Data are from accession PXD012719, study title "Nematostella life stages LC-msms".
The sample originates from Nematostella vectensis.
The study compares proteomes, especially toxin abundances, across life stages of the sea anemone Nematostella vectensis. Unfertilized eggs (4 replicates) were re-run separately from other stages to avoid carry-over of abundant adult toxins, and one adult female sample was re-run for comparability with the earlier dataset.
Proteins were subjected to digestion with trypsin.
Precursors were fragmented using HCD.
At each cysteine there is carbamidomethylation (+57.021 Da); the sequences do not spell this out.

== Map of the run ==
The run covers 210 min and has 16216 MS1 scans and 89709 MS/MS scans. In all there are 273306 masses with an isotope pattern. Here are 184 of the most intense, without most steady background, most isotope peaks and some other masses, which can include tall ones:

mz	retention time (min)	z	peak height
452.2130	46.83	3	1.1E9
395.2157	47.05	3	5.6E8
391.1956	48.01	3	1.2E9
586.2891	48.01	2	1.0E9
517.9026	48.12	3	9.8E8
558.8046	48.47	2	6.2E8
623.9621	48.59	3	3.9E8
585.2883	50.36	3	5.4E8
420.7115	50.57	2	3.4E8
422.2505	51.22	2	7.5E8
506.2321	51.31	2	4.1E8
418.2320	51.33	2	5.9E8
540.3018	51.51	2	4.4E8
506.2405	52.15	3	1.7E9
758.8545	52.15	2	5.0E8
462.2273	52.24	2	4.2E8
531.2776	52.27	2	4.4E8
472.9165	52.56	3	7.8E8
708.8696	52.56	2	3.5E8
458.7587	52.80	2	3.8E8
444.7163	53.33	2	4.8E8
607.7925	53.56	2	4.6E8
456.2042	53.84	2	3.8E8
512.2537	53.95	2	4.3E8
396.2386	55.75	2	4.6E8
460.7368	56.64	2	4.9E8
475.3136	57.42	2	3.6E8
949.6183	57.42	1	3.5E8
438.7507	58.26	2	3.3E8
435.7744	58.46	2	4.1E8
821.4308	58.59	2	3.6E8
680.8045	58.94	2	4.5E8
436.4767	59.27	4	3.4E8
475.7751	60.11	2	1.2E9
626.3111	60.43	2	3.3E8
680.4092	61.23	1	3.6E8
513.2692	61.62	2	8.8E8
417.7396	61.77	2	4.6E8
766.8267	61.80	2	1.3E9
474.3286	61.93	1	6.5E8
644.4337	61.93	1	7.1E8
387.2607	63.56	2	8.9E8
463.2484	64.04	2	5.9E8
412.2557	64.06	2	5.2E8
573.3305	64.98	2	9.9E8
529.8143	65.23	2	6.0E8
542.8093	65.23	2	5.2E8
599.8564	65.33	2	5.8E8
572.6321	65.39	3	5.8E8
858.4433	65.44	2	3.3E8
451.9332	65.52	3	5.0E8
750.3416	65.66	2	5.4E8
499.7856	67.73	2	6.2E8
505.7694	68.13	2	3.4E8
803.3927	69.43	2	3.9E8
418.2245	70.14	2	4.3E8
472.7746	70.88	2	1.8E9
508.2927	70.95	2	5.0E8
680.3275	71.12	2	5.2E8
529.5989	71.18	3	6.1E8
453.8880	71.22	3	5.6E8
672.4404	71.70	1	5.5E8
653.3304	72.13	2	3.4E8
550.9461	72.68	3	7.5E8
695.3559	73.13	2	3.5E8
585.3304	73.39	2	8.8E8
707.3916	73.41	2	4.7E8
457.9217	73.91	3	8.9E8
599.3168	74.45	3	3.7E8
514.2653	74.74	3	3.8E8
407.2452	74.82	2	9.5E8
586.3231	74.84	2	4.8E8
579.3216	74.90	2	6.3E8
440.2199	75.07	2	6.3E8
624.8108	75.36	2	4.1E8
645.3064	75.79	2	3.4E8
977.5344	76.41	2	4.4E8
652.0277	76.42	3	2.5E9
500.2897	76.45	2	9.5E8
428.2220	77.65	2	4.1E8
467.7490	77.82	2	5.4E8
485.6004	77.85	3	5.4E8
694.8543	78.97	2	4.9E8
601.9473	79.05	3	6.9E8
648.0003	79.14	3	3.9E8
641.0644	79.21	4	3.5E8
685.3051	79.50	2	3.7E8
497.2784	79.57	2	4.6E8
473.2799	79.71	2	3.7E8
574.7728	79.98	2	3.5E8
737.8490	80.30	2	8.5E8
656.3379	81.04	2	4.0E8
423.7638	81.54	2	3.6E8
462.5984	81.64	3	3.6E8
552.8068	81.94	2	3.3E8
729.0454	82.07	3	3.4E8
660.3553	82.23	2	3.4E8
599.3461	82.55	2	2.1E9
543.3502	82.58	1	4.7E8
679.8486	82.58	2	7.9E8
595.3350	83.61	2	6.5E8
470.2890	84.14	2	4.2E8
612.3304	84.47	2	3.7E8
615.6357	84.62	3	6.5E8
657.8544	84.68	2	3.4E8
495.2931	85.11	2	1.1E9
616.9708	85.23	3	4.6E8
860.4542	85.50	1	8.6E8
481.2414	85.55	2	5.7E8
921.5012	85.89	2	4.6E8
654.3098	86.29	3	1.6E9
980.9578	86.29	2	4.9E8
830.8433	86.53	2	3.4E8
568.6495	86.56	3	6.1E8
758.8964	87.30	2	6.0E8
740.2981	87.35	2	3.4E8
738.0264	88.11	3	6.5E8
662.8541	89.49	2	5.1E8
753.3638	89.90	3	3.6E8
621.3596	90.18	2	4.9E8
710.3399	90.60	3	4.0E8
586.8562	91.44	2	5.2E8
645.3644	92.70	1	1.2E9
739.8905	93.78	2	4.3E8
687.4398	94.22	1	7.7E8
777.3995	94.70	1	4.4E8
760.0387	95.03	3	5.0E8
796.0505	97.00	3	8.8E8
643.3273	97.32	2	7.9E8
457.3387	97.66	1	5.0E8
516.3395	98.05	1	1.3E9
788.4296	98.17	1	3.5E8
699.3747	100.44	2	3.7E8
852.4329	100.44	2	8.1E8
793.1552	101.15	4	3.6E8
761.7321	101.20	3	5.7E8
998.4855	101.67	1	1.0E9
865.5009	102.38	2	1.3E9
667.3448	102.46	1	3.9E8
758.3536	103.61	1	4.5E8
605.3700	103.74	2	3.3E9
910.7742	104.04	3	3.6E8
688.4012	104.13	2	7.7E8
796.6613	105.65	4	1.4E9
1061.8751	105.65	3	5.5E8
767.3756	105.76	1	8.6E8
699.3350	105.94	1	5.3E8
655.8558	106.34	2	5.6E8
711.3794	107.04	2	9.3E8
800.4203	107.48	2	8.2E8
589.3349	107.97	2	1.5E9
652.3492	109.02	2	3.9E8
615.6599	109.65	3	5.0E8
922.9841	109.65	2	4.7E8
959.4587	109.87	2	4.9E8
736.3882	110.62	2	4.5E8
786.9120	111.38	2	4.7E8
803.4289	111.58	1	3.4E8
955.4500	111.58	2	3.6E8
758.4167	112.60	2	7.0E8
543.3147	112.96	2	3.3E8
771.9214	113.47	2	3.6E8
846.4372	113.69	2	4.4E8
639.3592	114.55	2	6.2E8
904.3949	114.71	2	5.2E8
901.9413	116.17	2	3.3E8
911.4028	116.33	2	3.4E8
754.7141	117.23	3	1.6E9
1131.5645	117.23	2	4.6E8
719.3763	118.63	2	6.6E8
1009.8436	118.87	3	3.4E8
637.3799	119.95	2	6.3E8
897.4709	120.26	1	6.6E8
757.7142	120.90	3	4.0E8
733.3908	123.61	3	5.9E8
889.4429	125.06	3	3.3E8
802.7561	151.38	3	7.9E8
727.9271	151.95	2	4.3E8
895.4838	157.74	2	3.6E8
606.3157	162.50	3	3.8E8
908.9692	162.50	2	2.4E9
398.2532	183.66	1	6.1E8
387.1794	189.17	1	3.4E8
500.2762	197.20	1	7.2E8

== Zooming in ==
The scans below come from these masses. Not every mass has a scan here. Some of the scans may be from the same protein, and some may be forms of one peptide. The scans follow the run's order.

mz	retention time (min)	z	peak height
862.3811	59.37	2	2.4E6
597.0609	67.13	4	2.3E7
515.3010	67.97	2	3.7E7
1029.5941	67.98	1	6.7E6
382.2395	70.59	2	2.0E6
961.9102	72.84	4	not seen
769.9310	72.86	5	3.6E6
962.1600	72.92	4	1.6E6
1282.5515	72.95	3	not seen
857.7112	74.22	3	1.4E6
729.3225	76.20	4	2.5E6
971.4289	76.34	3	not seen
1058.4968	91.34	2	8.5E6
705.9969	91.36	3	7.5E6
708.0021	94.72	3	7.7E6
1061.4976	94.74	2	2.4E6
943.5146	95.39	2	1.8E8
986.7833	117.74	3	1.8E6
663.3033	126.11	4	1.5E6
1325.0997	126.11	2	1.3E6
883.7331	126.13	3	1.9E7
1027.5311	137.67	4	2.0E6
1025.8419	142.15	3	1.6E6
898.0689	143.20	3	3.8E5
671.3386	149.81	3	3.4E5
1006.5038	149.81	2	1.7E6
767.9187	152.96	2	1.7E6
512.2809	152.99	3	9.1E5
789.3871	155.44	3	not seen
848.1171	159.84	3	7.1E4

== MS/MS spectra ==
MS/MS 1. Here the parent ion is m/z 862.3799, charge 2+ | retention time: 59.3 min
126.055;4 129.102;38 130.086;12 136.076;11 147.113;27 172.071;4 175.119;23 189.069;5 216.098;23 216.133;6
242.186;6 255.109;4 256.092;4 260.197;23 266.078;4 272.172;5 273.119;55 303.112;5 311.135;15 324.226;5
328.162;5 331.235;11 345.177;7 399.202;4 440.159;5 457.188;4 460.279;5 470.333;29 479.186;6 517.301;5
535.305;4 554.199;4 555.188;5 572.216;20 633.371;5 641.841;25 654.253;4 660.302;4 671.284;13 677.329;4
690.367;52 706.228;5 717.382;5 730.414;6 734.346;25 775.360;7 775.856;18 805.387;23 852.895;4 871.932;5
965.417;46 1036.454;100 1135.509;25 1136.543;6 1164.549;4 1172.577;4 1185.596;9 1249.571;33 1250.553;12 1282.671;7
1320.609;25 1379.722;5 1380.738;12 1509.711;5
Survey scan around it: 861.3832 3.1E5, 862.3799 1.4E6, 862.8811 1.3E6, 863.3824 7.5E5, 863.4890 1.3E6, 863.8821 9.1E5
Interpretation: TNGMANVACAGCGEAIK 0.99
Ion assignments: 129.102 (y1-H2O), 130.086 (y1-NH3), 147.113 (y1), 172.071 (internal-NG), 189.069 (internal-GM), 216.098 (b2), 242.186 (y2-H2O), 255.109 (b3-H2O), 256.092 (b3-NH3), 260.197 (y2), 273.119 (b3), 303.112 (internal-NGM), 331.235 (y3), 457.188 (b5-H2O), 460.279 (y4), 517.301 (y5), 572.216 (b6-NH3), 660.302 (y6-NH3), 671.284 (b7-NH3), 677.329 (y6), 734.346 (y7), 805.387 (y8), 965.417 (y9), 1036.454 (y10), 1249.571 (y12), 1320.609 (y13)

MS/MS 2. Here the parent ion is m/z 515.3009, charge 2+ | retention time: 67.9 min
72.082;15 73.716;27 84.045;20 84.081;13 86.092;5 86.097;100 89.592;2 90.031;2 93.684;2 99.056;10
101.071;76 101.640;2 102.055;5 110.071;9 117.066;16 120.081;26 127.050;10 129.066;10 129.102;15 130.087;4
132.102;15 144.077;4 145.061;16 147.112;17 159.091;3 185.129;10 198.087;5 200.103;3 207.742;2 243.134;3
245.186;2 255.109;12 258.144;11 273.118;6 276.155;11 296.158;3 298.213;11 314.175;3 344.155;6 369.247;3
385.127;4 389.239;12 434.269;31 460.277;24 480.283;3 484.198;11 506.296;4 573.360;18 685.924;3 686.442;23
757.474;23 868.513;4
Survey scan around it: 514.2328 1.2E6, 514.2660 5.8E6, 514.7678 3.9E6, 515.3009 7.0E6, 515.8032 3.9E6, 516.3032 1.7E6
Interpretation: GSQALLALEK 0.99
Ion assignments: 84.045 (E-H2O immonium), 84.081 (K-NH3 immonium), 86.097 (L/I immonium), 101.071 (Q immonium), 102.055 (E immonium), 117.066 (a2), 127.050 (b2-H2O), 129.102 (y1-H2O), 130.087 (y1-NH3), 145.061 (b2), 147.112 (y1), 185.129 (internal-AL), 200.103 (internal-QA), 243.134 (internal-LE), 255.109 (b3-H2O), 258.144 (y2-H2O), 273.118 (b3), 276.155 (y2), 298.213 (internal-ALL), 344.155 (b4), 369.247 (internal-ALLA), 389.239 (y3), 434.269 (y8-H2O++), 460.277 (y4), 506.296 (prec-H2O++), 573.360 (y5), 686.442 (y6), 757.474 (y7), 868.513 (y8-NH3)

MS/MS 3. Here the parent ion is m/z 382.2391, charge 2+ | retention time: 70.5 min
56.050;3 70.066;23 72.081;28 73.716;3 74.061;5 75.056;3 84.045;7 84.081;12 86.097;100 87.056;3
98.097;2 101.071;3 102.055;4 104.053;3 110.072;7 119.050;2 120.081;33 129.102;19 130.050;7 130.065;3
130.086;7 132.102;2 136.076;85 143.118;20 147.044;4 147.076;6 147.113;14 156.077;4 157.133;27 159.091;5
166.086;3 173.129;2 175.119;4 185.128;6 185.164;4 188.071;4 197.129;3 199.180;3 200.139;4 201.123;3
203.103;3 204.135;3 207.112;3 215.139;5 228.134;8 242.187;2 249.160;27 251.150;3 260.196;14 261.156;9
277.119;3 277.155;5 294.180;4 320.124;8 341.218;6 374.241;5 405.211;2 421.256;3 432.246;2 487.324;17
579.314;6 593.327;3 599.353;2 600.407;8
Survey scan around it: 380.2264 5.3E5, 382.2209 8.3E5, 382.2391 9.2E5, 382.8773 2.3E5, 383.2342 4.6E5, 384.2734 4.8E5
Interpretation: no peptide assigned

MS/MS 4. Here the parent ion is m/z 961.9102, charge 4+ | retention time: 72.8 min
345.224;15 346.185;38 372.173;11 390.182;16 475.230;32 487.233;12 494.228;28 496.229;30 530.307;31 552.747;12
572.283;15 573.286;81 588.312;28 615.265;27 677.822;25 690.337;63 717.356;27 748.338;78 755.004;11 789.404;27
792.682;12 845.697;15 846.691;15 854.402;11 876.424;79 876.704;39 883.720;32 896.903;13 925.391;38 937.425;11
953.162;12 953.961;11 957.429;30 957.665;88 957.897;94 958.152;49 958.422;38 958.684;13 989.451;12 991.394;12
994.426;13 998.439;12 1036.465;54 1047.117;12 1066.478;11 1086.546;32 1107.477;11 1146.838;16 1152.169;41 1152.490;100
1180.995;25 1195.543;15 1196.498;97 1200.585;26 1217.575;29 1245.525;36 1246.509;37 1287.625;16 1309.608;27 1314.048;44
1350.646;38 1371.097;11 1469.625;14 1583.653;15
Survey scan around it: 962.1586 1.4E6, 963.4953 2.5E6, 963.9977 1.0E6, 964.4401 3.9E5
Interpretation: CTKPCSGEALLHENAYYHENCLCCSVCGQGLR selected as M+1 0.98
Ion assignments: 345.224 (y3), 372.173 (b3-H2O), 390.182 (b3), 487.233 (b4), 530.307 (y5), 552.747 (b10++), 677.822 (b12++), 690.337 (y6), 789.404 (y7), 845.697 (b21+++), 876.424 (y8), 925.391 (y15++), 989.451 (b17-NH3++), 991.394 (b9), 1036.465 (y9), 1066.478 (b18++), 1152.169 (y29+++), 1180.995 (y19++), 1196.498 (y10), 1217.575 (b11), 1245.525 (y20++), 1309.608 (y11), 1314.048 (y21++), 1469.625 (y12), 1583.653 (y13)

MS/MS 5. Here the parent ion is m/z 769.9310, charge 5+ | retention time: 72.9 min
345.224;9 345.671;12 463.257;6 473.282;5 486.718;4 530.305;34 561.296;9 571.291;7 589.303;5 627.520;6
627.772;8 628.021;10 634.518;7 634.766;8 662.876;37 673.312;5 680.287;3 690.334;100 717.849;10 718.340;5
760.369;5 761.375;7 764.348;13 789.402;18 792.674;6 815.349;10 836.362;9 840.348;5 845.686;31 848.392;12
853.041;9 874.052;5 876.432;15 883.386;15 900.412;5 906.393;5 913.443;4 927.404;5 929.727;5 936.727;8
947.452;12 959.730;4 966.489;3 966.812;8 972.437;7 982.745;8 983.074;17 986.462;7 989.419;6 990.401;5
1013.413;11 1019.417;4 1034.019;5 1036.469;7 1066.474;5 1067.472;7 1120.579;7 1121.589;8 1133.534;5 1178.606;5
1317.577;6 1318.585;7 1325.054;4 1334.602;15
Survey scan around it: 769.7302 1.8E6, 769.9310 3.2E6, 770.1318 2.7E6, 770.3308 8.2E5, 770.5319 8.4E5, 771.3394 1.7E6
Interpretation: CTKPCSGEALLHENAYYHENCLCCSVCGQGLR selected as M+2 0.65; alternatively CTKPCSGEALLHENAYYHEN(+0.98)CLCCSVCGQGLR selected as M+1 0.15; alternatively CTKPCSGEALLHEN(+0.98)AYYHENCLCCSVCGQGLR selected as M+1 0.05
The 1 Da shift has two readings: isotope or deamidation.
Ion assignments under the best match: 345.224 (y3), 345.671 (y6++), 473.282 (y4), 530.305 (y5), 673.312 (y6-NH3), 690.334 (y6), 789.402 (y7), 845.686 (b21+++), 876.432 (y8), 883.386 (b22+++), 936.727 (b23+++), 989.419 (b17-NH3++), 1036.469 (y9), 1066.474 (b18++)

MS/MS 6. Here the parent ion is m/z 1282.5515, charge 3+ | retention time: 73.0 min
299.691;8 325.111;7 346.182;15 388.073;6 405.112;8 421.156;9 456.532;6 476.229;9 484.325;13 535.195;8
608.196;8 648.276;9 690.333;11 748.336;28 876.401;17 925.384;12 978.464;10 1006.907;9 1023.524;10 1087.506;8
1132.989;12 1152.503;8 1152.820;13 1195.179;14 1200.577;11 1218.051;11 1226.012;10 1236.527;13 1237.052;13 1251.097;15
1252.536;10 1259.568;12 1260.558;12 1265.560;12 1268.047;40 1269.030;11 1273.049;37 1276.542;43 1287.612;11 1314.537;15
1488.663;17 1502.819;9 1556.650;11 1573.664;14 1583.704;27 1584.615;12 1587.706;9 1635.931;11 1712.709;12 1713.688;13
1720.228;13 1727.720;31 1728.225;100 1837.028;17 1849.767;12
Interpretation: CTKPCSGEALLHEN(+0.98)AYYHENCLCCSVCGQGLR selected as M+1 0.30; alternatively CTKPCSGEALLHENAYYHENCLCCSVCGQGLR selected as M+2 0.30
The 1 Da shift has two readings: isotope or deamidation.
Ion assignments under the best match: 690.333 (y6), 925.384 (y15++), 1006.907 (y16++), 1195.179 (y30+++), 1276.542 (prec-NH3+++), 1314.537 (y21++), 1712.709 (y14), 1728.225 (y29++), 1849.767 (y15)

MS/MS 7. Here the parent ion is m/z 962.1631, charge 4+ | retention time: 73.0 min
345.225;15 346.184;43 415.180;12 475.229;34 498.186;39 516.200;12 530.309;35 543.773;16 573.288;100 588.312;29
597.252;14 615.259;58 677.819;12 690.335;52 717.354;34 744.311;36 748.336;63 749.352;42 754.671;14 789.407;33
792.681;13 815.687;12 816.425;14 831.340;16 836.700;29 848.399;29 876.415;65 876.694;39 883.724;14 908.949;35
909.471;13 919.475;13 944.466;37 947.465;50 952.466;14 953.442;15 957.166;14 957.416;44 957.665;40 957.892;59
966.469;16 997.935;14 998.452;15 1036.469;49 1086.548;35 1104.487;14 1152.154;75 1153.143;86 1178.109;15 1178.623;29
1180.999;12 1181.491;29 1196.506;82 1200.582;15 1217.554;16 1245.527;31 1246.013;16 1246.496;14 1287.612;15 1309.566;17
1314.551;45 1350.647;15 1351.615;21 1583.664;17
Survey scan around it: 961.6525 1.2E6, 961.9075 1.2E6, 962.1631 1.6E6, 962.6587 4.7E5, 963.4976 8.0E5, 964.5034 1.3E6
Interpretation: CTKPCSGEALLHENAYYHENCLCCSVCGQGLR selected as M+2 0.80; alternatively CTKPCSGEALLHEN(+0.98)AYYHENCLCCSVCGQGLR selected as M+1 0.05
The 1 Da shift has two readings: isotope or deamidation.
Ion assignments under the best match: 345.225 (y3), 530.309 (y5), 677.819 (b12++), 690.335 (y6), 789.407 (y7), 957.166 (prec-H2O++++), 957.416 (prec-NH3++++), 957.665 (prec-NH3++++ isotope), 997.935 (b17++), 1036.469 (y9), 1104.487 (b10), 1152.154 (y29+++), 1180.999 (y19++), 1181.491 (y19++ isotope), 1196.506 (y10), 1217.554 (b11), 1245.527 (y20++), 1309.566 (y11), 1583.664 (y13)

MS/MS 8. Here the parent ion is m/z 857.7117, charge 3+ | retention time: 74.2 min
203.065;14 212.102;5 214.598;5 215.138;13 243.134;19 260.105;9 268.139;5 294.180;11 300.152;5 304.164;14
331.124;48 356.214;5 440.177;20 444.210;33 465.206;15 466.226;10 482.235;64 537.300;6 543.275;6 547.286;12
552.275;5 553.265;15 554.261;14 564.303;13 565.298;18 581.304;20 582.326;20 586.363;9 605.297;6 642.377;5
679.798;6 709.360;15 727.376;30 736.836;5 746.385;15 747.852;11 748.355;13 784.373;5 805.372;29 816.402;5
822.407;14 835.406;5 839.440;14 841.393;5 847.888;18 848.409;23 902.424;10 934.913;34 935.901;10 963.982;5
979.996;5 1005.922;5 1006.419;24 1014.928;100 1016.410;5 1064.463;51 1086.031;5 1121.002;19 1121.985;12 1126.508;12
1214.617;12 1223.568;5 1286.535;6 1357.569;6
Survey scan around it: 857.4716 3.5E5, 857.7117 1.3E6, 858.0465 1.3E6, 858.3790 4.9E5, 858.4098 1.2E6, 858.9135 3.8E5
Interpretation: SDQLVCGSDDRDYANECVLQAR 0.90
Ion assignments: 203.065 (b2), 260.105 (internal-VC), 331.124 (b3), 444.210 (b4), 543.275 (b5), 586.363 (y5), 746.385 (y6), 747.852 (y12++), 748.355 (y12++ isotope), 805.372 (y13++), 934.913 (y16++), 1005.922 (y17-H2O++), 1006.419 (y17-NH3++), 1014.928 (y17++), 1064.463 (y18++), 1121.002 (y19++), 1223.568 (y10)

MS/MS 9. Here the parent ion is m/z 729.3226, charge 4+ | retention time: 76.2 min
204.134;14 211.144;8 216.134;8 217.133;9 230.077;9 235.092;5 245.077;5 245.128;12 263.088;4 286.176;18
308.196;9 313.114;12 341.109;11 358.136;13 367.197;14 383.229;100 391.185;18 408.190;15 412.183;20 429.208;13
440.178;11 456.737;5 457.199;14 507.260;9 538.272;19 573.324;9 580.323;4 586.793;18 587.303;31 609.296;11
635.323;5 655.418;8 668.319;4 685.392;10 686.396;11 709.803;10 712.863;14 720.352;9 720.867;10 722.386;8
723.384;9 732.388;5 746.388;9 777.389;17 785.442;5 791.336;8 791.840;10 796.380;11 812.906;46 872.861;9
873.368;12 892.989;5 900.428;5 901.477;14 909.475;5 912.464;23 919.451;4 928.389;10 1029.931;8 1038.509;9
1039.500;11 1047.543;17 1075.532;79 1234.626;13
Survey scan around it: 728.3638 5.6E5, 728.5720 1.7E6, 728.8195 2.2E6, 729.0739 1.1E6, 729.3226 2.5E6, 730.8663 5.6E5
Interpretation: SKPFYVMGEQYYCKDDYQNQYGK selected as M+3 0.85
Ion assignments: 204.134 (y2), 216.134 (b2), 367.197 (y3), 609.296 (y5), 709.803 (y11++), 722.386 (b6), 723.384 (b6 isotope), 791.336 (y12++), 791.840 (y12++ isotope), 872.861 (y13++), 873.368 (y13++ isotope), 900.428 (y7), 928.389 (y14-NH3++), 1029.931 (y16++), 1039.500 (b9)

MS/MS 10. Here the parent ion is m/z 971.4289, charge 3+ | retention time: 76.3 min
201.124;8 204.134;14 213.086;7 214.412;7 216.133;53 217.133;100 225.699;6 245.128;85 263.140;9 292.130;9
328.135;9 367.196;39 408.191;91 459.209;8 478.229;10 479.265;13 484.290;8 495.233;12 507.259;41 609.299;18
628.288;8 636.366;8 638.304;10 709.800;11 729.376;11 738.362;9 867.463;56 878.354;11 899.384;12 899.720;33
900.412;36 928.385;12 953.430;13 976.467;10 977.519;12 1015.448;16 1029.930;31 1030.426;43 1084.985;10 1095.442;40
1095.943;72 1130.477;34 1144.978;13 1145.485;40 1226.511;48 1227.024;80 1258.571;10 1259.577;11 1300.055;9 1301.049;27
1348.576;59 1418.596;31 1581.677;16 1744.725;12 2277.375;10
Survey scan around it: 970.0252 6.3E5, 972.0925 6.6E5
Interpretation: SKPFYVMGEQYYCKDDYQNQYGK selected as M+1 0.99
Ion assignments: 204.134 (y2), 216.133 (b2), 367.196 (y3), 408.191 (internal-PFY), 478.229 (y4-NH3), 507.259 (internal-PFYV), 609.299 (y5), 638.304 (internal-PFYVM), 709.800 (y11++), 899.384 (y21+++), 899.720 (y21+++ isotope), 900.412 (y7), 928.385 (y14-NH3++), 1015.448 (y8), 1029.930 (y16++), 1030.426 (y16++ isotope), 1095.442 (y17++), 1095.943 (y17++ isotope), 1130.477 (y9), 1144.978 (y18++), 1145.485 (y18++ isotope), 1226.511 (y19++), 1258.571 (y10), 1259.577 (y10 isotope), 1300.055 (y20++), 1348.576 (y21++), 1418.596 (y11), 1581.677 (y12), 1744.725 (y13)

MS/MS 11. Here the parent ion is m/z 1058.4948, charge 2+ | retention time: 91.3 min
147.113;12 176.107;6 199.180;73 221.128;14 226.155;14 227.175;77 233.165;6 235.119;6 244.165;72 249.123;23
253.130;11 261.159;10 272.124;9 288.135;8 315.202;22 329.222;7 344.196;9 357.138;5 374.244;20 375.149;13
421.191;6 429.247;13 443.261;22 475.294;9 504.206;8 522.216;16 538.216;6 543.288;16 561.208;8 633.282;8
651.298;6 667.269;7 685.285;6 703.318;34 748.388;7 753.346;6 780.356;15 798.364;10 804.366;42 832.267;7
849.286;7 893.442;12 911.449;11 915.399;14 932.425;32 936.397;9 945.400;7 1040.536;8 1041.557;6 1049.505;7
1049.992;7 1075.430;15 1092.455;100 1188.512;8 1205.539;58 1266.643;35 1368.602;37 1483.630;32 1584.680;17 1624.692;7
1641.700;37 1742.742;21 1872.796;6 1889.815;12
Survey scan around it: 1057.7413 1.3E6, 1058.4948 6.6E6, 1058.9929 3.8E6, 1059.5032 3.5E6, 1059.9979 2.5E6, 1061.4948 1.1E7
Interpretation: IIFTGTDYLCQTCNNAPK 0.99
Ion assignments: 147.113 (y1), 199.180 (a2), 221.128 (internal-FT-CO), 226.155 (y2-H2O), 227.175 (b2), 233.165 (internal-IF-CO), 244.165 (y2), 249.123 (internal-FT), 261.159 (internal-IF), 315.202 (y3), 374.244 (b3), 375.149 (internal-TGTD), 429.247 (y4), 475.294 (b4), 538.216 (y9-NH3++), 543.288 (y5), 703.318 (y6), 748.388 (b7), 804.366 (y7), 893.442 (b8-H2O), 911.449 (b8), 915.399 (y8-NH3), 932.425 (y8), 936.397 (y16-H2O++), 1075.430 (y9-NH3), 1092.455 (y9), 1188.512 (y10-NH3), 1205.539 (y10), 1368.602 (y11), 1483.630 (y12), 1584.680 (y13), 1641.700 (y14), 1742.742 (y15), 1889.815 (y16)

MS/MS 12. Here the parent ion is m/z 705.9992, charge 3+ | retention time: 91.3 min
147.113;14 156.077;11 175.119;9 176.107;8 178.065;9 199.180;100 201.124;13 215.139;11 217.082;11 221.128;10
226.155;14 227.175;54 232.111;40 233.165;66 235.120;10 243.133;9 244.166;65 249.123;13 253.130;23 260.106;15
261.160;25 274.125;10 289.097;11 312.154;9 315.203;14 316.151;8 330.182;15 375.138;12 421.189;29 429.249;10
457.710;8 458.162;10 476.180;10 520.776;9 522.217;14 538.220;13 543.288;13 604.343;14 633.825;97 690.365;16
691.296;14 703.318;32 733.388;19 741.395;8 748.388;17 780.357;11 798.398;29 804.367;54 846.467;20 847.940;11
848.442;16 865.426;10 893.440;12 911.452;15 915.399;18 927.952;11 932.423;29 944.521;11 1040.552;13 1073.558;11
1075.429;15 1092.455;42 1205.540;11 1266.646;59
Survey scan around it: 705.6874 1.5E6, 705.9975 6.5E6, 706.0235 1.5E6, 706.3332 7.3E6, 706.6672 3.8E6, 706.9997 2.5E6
The same neutral mass as scan 11, at another charge and at about the same time. Recurring here: scan 11's y3, y4, y5, y6, y7, y8, y9 and y10.
Interpretation: IIFTGTDYLCQTCNNAPK 0.99
Ion assignments: 147.113 (y1), 199.180 (a2), 217.082 (internal-TD), 221.128 (internal-FT-CO), 226.155 (y2-H2O), 227.175 (b2), 233.165 (internal-IF-CO), 244.166 (y2), 249.123 (internal-FT), 261.160 (internal-IF), 289.097 (internal-CQ), 315.203 (y3), 429.249 (y4), 457.710 (y8-H2O++), 538.220 (y9-NH3++), 543.288 (y5), 703.318 (y6), 748.388 (b7), 804.367 (y7), 893.440 (b8-H2O), 911.452 (b8), 915.399 (y8-NH3), 932.423 (y8), 1075.429 (y9-NH3), 1092.455 (y9), 1205.540 (y10)

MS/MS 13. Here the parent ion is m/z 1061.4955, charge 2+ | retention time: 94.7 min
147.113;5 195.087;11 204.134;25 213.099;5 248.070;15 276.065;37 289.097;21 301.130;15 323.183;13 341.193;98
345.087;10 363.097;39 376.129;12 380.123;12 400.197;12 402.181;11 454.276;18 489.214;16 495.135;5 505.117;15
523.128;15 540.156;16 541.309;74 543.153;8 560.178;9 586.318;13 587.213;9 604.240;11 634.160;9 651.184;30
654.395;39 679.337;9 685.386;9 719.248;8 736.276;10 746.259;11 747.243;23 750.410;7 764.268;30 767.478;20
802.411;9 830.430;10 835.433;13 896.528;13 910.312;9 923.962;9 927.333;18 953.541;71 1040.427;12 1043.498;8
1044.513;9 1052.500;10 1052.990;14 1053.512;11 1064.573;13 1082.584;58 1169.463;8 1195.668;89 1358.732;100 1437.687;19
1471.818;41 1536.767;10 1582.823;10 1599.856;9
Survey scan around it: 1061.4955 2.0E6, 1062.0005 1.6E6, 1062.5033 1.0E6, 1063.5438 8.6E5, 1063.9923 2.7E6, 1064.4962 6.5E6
Interpretation: CDSCQLYLEGEIISIHGK 0.90
Ion assignments: 147.113 (y1), 195.087 (internal-HG), 204.134 (y2), 248.070 (a2), 276.065 (b2), 289.097 (internal-CQ), 323.183 (y3-H2O), 341.193 (y3), 345.087 (b3-H2O), 363.097 (b3), 376.129 (internal-SCQ), 402.181 (internal-CQL), 454.276 (y4), 489.214 (internal-SCQL), 495.135 (a4), 505.117 (b4-H2O), 523.128 (b4), 541.309 (y5), 634.160 (b5-NH3), 651.184 (b5), 654.395 (y6), 736.276 (a6), 746.259 (b6-H2O), 747.243 (b6-NH3), 764.268 (b6), 767.478 (y7), 896.528 (y8), 910.312 (b7-NH3), 927.333 (b7), 953.541 (y9), 1040.427 (b8), 1052.500 (prec-H2O++), 1052.990 (prec-NH3++), 1064.573 (y10-H2O), 1082.584 (y10), 1169.463 (b9), 1195.668 (y11), 1358.732 (y12), 1471.818 (y13)

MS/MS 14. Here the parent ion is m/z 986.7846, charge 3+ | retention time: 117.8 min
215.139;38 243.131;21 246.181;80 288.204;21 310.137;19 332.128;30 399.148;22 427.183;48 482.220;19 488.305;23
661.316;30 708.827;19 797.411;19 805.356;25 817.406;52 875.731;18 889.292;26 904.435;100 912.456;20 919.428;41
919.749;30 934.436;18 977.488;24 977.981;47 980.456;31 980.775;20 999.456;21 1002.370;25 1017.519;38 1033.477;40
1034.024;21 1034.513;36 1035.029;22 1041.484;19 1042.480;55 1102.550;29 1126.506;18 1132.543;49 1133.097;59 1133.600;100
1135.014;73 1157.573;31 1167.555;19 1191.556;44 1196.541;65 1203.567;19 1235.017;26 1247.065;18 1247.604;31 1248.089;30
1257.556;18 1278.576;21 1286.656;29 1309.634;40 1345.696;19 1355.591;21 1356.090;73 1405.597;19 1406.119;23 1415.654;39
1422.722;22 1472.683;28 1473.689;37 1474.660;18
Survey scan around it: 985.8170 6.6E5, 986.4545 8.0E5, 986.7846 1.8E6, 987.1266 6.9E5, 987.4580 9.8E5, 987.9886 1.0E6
Interpretation: ELSDMLGQSEGQEMLLYEVEDEEKR selected as M+1 0.90
Ion assignments: 215.139 (a2), 243.131 (b2), 427.183 (b4-H2O), 805.356 (y6), 904.435 (y7), 934.436 (y15++), 980.456 (prec-H2O+++), 980.775 (prec-NH3+++), 1033.477 (y8), 1042.480 (y17++), 1126.506 (y19-NH3++), 1135.014 (y19++), 1191.556 (y20++), 1196.541 (y9), 1248.089 (y21-H2O++), 1257.556 (b12-H2O), 1309.634 (y10), 1406.119 (y24-NH3++), 1422.722 (y11)

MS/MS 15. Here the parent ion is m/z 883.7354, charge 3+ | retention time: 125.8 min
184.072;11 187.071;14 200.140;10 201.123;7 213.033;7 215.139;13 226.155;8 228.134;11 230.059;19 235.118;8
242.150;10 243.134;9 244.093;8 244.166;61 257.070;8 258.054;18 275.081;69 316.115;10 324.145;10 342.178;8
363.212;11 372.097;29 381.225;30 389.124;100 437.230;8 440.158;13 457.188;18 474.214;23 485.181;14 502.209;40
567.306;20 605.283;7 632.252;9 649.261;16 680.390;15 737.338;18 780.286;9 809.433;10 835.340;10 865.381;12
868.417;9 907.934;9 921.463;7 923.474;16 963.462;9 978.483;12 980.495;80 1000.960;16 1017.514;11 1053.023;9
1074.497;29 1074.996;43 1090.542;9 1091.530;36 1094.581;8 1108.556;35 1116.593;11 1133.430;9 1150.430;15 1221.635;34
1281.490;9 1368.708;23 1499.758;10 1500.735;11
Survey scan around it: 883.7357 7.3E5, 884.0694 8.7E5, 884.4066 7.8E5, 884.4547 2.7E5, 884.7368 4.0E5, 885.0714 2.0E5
Interpretation: CNNIFGEGEEMFLQGNEIWHPK 0.99
Ion assignments: 187.071 (internal-GE), 200.140 (internal-NI-CO), 215.139 (internal-EI-CO), 226.155 (y2-H2O), 228.134 (internal-NI), 235.118 (internal-HP), 242.150 (internal-LQ), 243.134 (internal-EI), 244.093 (internal-NE), 244.166 (y2), 257.070 (b2-H2O), 258.054 (b2-NH3), 275.081 (b2), 316.115 (internal-EGE), 324.145 (internal-WH), 342.178 (internal-NNI), 363.212 (y3-H2O), 372.097 (b3-NH3), 381.225 (y3), 389.124 (b3), 437.230 (internal-IWH), 474.214 (a4), 485.181 (b4-NH3), 502.209 (b4), 567.306 (y4), 632.252 (b5-NH3), 680.390 (y5), 809.433 (y6), 835.340 (b7), 907.934 (y15++), 923.474 (y7), 963.462 (y8-NH3), 980.495 (y8), 1000.960 (y17++), 1074.497 (y18++), 1074.996 (y18++ isotope), 1090.542 (y9-H2O), 1091.530 (y9-NH3), 1108.556 (y9), 1133.430 (b10-NH3), 1221.635 (y10), 1281.490 (b11), 1368.708 (y11), 1499.758 (y12)

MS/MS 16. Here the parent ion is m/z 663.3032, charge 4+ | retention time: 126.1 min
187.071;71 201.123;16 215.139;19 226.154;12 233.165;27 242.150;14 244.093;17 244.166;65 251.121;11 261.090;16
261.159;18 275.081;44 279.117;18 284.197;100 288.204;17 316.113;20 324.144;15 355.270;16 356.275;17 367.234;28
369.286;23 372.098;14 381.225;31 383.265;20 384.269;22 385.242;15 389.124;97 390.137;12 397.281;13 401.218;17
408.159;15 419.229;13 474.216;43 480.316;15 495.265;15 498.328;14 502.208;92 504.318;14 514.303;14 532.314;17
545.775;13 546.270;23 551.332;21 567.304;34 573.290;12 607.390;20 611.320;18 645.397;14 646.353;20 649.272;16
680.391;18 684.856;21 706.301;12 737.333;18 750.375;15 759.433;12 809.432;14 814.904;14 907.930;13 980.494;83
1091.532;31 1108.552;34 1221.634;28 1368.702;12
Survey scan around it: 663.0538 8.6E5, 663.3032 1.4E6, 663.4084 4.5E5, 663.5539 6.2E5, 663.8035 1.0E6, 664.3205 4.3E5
Interpretation: CNNIFGEGEEMFLQGNEIWHPK selected as M+1 0.99
Ion assignments: 187.071 (internal-GE), 226.154 (y2-H2O), 233.165 (internal-IF-CO), 242.150 (internal-LQ), 244.093 (internal-NE), 244.166 (y2), 251.121 (internal-MF-CO), 261.090 (internal-EM), 261.159 (internal-IF), 275.081 (b2), 279.117 (internal-MF), 316.113 (internal-EGE), 324.144 (internal-WH), 372.098 (b3-NH3), 381.225 (y3), 389.124 (b3), 408.159 (internal-EMF), 474.216 (a4), 502.208 (b4), 545.775 (y9-H2O++), 546.270 (y9-NH3++), 567.304 (y4), 611.320 (y10++), 649.272 (b5), 680.391 (y5), 684.856 (y11++), 706.301 (b6), 750.375 (y12++), 809.432 (y6), 814.904 (y13++), 907.930 (y15++), 980.494 (y8), 1091.532 (y9-NH3), 1108.552 (y9), 1221.634 (y10), 1368.702 (y11)

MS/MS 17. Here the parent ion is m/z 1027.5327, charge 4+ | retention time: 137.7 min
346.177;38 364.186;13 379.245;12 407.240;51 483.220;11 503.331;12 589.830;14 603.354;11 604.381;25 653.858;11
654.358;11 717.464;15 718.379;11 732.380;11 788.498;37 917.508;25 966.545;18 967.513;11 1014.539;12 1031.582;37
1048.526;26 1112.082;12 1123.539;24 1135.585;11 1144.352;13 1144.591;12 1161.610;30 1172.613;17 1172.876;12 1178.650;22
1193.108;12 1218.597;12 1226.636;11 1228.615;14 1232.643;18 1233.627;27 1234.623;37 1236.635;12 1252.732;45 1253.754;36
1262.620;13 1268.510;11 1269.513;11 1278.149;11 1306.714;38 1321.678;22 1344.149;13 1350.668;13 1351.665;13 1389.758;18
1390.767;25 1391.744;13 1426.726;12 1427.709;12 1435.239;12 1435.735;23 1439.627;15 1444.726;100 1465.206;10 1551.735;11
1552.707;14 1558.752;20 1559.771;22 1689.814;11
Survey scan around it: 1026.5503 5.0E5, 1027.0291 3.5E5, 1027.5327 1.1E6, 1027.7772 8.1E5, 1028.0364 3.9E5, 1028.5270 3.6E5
Interpretation: HIGVPVDFEELNLSGLDIKDEDSYLGAFNEAITSIKR selected as M+2 0.90
Ion assignments: 346.177 (internal-SYL-H2O), 364.186 (internal-SYL), 379.245 (a4), 407.240 (b4), 503.331 (y4), 589.830 (y10++), 603.354 (b6), 604.381 (y5), 653.858 (y12++), 654.358 (y12++ isotope), 717.464 (y6), 718.379 (b7), 732.380 (b13++), 788.498 (y7), 1031.582 (y9), 1123.539 (b10), 1135.585 (y20++), 1161.610 (y10-NH3), 1178.650 (y10), 1193.108 (y21++), 1218.597 (b22++), 1233.627 (y33+++), 1236.635 (b11), 1278.149 (y23++), 1306.714 (y12), 1321.678 (y24++), 1350.668 (b12), 1351.665 (b12 isotope), 1426.726 (y26-NH3++), 1435.239 (y26++), 1435.735 (y26++ isotope)

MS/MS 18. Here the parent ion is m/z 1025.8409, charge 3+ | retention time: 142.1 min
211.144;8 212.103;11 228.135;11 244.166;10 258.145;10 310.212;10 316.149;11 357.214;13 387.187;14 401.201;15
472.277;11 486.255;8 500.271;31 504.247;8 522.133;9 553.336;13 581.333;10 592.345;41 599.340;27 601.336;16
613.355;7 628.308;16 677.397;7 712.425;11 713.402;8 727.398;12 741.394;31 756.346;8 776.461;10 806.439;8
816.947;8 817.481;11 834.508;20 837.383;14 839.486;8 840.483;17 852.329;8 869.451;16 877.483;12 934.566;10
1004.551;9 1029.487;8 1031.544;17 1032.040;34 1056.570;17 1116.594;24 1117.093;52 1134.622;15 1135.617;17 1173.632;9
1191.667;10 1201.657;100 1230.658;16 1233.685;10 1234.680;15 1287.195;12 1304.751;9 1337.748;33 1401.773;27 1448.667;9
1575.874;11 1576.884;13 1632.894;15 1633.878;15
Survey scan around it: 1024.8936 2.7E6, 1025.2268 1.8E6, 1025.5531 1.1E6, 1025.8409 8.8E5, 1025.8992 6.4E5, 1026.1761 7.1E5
Interpretation: HVDYLIQCTNTDNVSIPNLAEILFER selected as M+1 0.30; alternatively HVDYLIQCTNTDN(+0.98)VSIPNLAEILFER 0.30; alternatively HVDYLIQCTN(+0.98)TDNVSIPNLAEILFER 0.30
The 1 Da shift has two readings: isotope or deamidation.
Ion assignments under the best match: 601.336 (y10++), 628.308 (b5), 677.397 (y5), 713.402 (a6), 741.394 (b6), 806.439 (y6), 837.383 (b14++), 869.451 (b7), 877.483 (y7), 1029.487 (b8), 1201.657 (y10), 1401.773 (y12)

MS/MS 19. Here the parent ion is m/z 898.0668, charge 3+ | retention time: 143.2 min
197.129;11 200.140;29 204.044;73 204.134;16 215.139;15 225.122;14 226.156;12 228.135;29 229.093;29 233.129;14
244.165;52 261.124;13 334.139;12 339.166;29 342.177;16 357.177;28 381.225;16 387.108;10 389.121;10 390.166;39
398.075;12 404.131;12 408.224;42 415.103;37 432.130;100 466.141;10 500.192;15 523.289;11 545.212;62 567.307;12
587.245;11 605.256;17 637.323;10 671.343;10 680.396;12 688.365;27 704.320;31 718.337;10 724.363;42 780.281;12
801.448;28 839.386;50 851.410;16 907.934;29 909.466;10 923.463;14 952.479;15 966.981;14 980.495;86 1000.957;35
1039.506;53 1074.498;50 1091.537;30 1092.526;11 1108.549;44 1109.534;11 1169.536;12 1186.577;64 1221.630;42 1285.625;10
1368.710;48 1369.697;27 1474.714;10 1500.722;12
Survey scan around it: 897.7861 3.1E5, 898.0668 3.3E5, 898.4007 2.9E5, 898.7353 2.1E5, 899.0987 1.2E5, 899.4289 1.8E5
Relative to scan 15, this peptide measures about 42.99 Da heavier. Recurring here: scan 15's y7, y8, y9, y10, y11, y15++, y17++ and y18++. Shifted by that mass: that scan's b4 to 545.212.
Interpretation: (+43.01)-CNNIFGEGEEMFLQGNEIWHPK 0.90
Ion assignments: 200.140 (internal-NI-CO), 204.044 (b1), 226.156 (y2-H2O), 228.135 (internal-NI), 229.093 (internal-NN), 244.165 (y2), 334.139 (internal-FGE), 339.166 (internal-NEI-H2O), 342.177 (internal-NNI), 357.177 (internal-NEI), 381.225 (y3), 404.131 (a3), 415.103 (b3-NH3), 432.130 (b3), 545.212 (b4), 567.307 (y4), 680.396 (y5), 907.934 (y15++), 923.463 (y7), 980.495 (y8), 1000.957 (y17++), 1074.498 (y18++), 1091.537 (y9-NH3), 1108.549 (y9), 1221.630 (y10), 1368.710 (y11)

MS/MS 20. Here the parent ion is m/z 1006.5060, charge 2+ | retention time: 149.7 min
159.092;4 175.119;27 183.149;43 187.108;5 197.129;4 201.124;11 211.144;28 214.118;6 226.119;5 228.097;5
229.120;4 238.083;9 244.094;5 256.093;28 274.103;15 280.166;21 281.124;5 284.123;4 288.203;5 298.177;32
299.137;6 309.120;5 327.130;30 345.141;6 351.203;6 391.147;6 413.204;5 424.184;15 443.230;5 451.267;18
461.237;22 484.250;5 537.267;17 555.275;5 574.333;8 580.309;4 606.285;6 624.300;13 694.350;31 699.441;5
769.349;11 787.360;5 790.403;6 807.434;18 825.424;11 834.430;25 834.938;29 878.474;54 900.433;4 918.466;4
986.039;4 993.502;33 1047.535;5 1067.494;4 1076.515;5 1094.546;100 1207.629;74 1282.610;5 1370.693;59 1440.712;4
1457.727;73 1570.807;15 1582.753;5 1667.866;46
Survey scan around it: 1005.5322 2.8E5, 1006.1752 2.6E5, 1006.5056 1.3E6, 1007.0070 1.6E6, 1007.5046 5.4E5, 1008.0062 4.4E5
Interpretation: EGSAPLSYITDAINEYIR 0.99
Ion assignments: 175.119 (y1), 183.149 (internal-PL-CO), 201.124 (internal-LS), 211.144 (internal-PL), 244.094 (internal-NE), 256.093 (b3-H2O), 274.103 (b3), 280.166 (internal-PLS-H2O), 288.203 (y2), 298.177 (internal-PLS), 327.130 (b4-H2O), 345.141 (b4), 424.184 (b5-H2O), 451.267 (y3), 461.237 (internal-PLSY), 537.267 (b6-H2O), 555.275 (b6), 580.309 (y4), 624.300 (b7-H2O), 694.350 (y5), 787.360 (b8-H2O), 790.403 (y6-NH3), 807.434 (y6), 825.424 (y14-H2O++), 834.430 (y14++), 834.938 (y14++ isotope), 878.474 (y7), 993.502 (y8), 1094.546 (y9), 1207.629 (y10), 1370.693 (y11), 1440.712 (y12-NH3), 1457.727 (y12), 1570.807 (y13), 1667.866 (y14)

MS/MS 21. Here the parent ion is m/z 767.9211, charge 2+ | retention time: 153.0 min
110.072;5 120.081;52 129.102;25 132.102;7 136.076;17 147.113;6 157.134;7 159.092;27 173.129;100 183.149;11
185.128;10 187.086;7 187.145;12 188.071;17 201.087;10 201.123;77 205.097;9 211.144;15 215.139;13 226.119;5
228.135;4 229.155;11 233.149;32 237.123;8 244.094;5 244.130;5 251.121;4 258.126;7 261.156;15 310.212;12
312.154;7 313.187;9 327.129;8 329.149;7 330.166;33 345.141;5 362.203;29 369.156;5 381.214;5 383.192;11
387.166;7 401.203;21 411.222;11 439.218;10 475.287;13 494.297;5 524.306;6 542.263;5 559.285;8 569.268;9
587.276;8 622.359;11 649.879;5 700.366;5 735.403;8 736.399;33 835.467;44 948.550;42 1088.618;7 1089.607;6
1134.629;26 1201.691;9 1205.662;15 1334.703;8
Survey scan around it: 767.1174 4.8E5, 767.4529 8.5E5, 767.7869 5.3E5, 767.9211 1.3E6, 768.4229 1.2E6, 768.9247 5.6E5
Interpretation: SLEAWLVNFLTNK 0.90
Ion assignments: 120.081 (F immonium), 129.102 (y1-H2O), 147.113 (y1), 159.092 (W immonium), 173.129 (a2), 187.145 (internal-LT-CO), 201.087 (internal-EA), 201.123 (b2), 215.139 (internal-LT), 244.130 (y2-NH3), 261.156 (y2), 312.154 (b3-H2O), 330.166 (b3), 362.203 (y3), 369.156 (internal-EAW-H2O), 383.192 (b4-H2O), 387.166 (internal-EAW), 401.203 (b4), 475.287 (y4), 559.285 (a5), 569.268 (b5-H2O), 587.276 (b5), 622.359 (y5), 700.366 (b6), 736.399 (y6), 835.467 (y7), 948.550 (y8), 1134.629 (y9), 1205.662 (y10), 1334.703 (y11)

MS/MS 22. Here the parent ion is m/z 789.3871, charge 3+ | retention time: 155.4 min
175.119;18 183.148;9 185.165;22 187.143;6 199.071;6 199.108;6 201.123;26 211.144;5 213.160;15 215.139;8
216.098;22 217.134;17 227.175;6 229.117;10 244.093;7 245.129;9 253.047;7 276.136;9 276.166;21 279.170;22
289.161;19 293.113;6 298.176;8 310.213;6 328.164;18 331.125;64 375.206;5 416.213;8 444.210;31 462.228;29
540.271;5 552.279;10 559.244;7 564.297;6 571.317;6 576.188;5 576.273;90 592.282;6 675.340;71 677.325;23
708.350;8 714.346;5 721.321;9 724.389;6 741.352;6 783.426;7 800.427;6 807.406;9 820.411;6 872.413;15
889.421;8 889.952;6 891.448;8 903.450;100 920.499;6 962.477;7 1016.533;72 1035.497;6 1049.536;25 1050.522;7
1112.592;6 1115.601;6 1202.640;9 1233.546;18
Interpretation: TNDLPISMYESVIDLVNGETR 0.99
Ion assignments: 175.119 (y1), 183.148 (internal-LP-CO), 185.165 (internal-VI-CO), 199.071 (b2-NH3), 201.123 (internal-IS), 211.144 (internal-LP), 213.160 (internal-VI), 216.098 (b2), 229.117 (internal-DL), 276.166 (y2), 293.113 (internal-YE), 298.176 (internal-PIS), 331.125 (b3), 416.213 (a4), 444.210 (b4), 462.228 (y4), 559.244 (y5-NH3), 576.273 (y5), 592.282 (internal-PISMY), 675.340 (y6), 721.321 (internal-PISMYE), 872.413 (b8), 903.450 (y8), 1016.533 (y9), 1035.497 (b9), 1115.601 (y10), 1202.640 (y11), 1233.546 (b11-H2O)

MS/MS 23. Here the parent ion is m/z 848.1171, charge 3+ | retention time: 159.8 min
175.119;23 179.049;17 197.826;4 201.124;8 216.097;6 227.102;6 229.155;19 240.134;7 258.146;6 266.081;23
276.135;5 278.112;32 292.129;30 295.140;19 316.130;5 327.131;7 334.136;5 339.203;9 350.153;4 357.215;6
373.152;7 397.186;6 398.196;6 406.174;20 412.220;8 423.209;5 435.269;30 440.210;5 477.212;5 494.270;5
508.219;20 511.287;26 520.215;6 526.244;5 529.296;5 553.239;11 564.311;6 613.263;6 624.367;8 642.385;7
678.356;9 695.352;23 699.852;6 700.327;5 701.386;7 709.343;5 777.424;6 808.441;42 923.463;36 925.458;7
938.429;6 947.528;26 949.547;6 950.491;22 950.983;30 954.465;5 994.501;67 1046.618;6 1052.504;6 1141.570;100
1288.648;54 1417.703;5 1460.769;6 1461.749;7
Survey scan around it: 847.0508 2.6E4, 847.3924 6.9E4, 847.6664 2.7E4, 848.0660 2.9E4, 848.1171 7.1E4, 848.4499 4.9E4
Interpretation: NTVTLIPGDGIGPEMVVAVQDIFR selected as M+1 0.90
Ion assignments: 175.119 (y1), 216.097 (b2), 327.131 (internal-PGDG), 398.196 (b4-H2O), 435.269 (y3), 440.210 (internal-PGDGI), 511.287 (b5-H2O), 529.296 (b5), 624.367 (b6-H2O), 642.385 (b6), 678.356 (y5), 777.424 (y6), 947.528 (y8), 950.491 (y18++), 1288.648 (y11-H2O), 1460.769 (y13)

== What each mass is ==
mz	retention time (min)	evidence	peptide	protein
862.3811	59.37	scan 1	TNGMANVACAGCGEAIK	LIM zinc-binding domain-containing protein (A7RZ98)
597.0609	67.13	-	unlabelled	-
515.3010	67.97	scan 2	GSQALLALEK	LIM zinc-binding domain-containing protein (A7RZ98)
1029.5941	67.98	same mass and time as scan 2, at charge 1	GSQALLALEK	LIM zinc-binding domain-containing protein (A7RZ98)
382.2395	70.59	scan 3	unlabelled	-
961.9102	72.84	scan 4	CTKPCSGEALLHENAYYHENCLCCSVCGQGLR selected as M+1	LIM zinc-binding domain-containing protein (A7RZ98)
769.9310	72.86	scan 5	CTKPCSGEALLHENAYYHENCLCCSVCGQGLR selected as M+2 (uncertain)	LIM zinc-binding domain-containing protein (A7RZ98)
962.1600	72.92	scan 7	CTKPCSGEALLHENAYYHENCLCCSVCGQGLR selected as M+2 (uncertain)	LIM zinc-binding domain-containing protein (A7RZ98)
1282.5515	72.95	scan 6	CTKPCSGEALLHEN(+0.98)AYYHENCLCCSVCGQGLR selected as M+1 (only a guess)	LIM zinc-binding domain-containing protein (A7RZ98), if the peptide is right
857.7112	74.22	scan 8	SDQLVCGSDDRDYANECVLQAR	Kazal-like domain-containing protein (A7S7E2)
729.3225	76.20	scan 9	SKPFYVMGEQYYCKDDYQNQYGK selected as M+3	LIM zinc-binding domain-containing protein (A7RZ98)
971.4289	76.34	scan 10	SKPFYVMGEQYYCKDDYQNQYGK selected as M+1	LIM zinc-binding domain-containing protein (A7RZ98)
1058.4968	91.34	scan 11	IIFTGTDYLCQTCNNAPK	LIM zinc-binding domain-containing protein (A7RZ98)
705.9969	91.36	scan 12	IIFTGTDYLCQTCNNAPK	LIM zinc-binding domain-containing protein (A7RZ98)
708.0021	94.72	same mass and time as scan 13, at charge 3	CDSCQLYLEGEIISIHGK	LIM zinc-binding domain-containing protein (A7RZ98)
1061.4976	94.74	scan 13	CDSCQLYLEGEIISIHGK	LIM zinc-binding domain-containing protein (A7RZ98)
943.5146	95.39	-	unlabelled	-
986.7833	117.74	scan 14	ELSDMLGQSEGQEMLLYEVEDEEKR selected as M+1	Uncharacterized protein (A7TD91)
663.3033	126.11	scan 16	CNNIFGEGEEMFLQGNEIWHPK selected as M+1	LIM zinc-binding domain-containing protein (A7RZ98)
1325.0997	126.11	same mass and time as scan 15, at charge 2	CNNIFGEGEEMFLQGNEIWHPK	LIM zinc-binding domain-containing protein (A7RZ98)
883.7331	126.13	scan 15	CNNIFGEGEEMFLQGNEIWHPK	LIM zinc-binding domain-containing protein (A7RZ98)
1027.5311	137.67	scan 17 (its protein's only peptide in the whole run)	HIGVPVDFEELNLSGLDIKDEDSYLGAFNEAITSIKR selected as M+2	Isocitrate dehydrogenase [NAD] subunit, mitochondrial (A7SJV9) (rests on one peptide)
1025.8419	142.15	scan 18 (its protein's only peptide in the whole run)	HVDYLIQCTNTDNVSIPNLAEILFER selected as M+1 (uncertain)	ENTH domain-containing protein (A7SS14) (rests on one peptide)
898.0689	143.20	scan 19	(+43.01)-CNNIFGEGEEMFLQGNEIWHPK	LIM zinc-binding domain-containing protein (A7RZ98)
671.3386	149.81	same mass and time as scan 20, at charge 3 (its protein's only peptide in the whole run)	EGSAPLSYITDAINEYIR	Uncharacterized protein (A7RSI8) (rests on one peptide)
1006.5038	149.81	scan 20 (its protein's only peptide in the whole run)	EGSAPLSYITDAINEYIR	Uncharacterized protein (A7RSI8) (rests on one peptide)
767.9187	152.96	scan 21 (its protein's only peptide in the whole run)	SLEAWLVNFLTNK	Uncharacterized protein (A7SWB8) (rests on one peptide)
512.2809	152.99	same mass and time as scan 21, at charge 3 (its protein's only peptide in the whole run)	SLEAWLVNFLTNK	Uncharacterized protein (A7SWB8) (rests on one peptide)
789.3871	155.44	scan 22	TNDLPISMYESVIDLVNGETR	COP9 signalosome complex subunit 6 (A7SLN0)
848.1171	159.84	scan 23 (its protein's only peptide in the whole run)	NTVTLIPGDGIGPEMVVAVQDIFR selected as M+1	Isocitrate dehydrogenase [NAD] subunit, mitochondrial (A7SJV9) (rests on one peptide)

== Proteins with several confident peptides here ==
- Scans 1, 2, 4, 5, 7, 9, 10, 11, 12, 13, 15, 16 and 19: 7 peptides of LIM zinc-binding domain-containing protein (NEMVEDRAFT_v1g164443, A7RZ98). These scans cover residues 10-64, 66-83, 105-122, 142-168 and 238-259 of its 272 residues. Scan 6 may belong here too.
- Scans 17 and 23: 2 peptides of Isocitrate dehydrogenase [NAD] subunit, mitochondrial (NEMVEDRAFT_v1g245762, A7SJV9). These scans cover residues 51-111 of its 394 residues.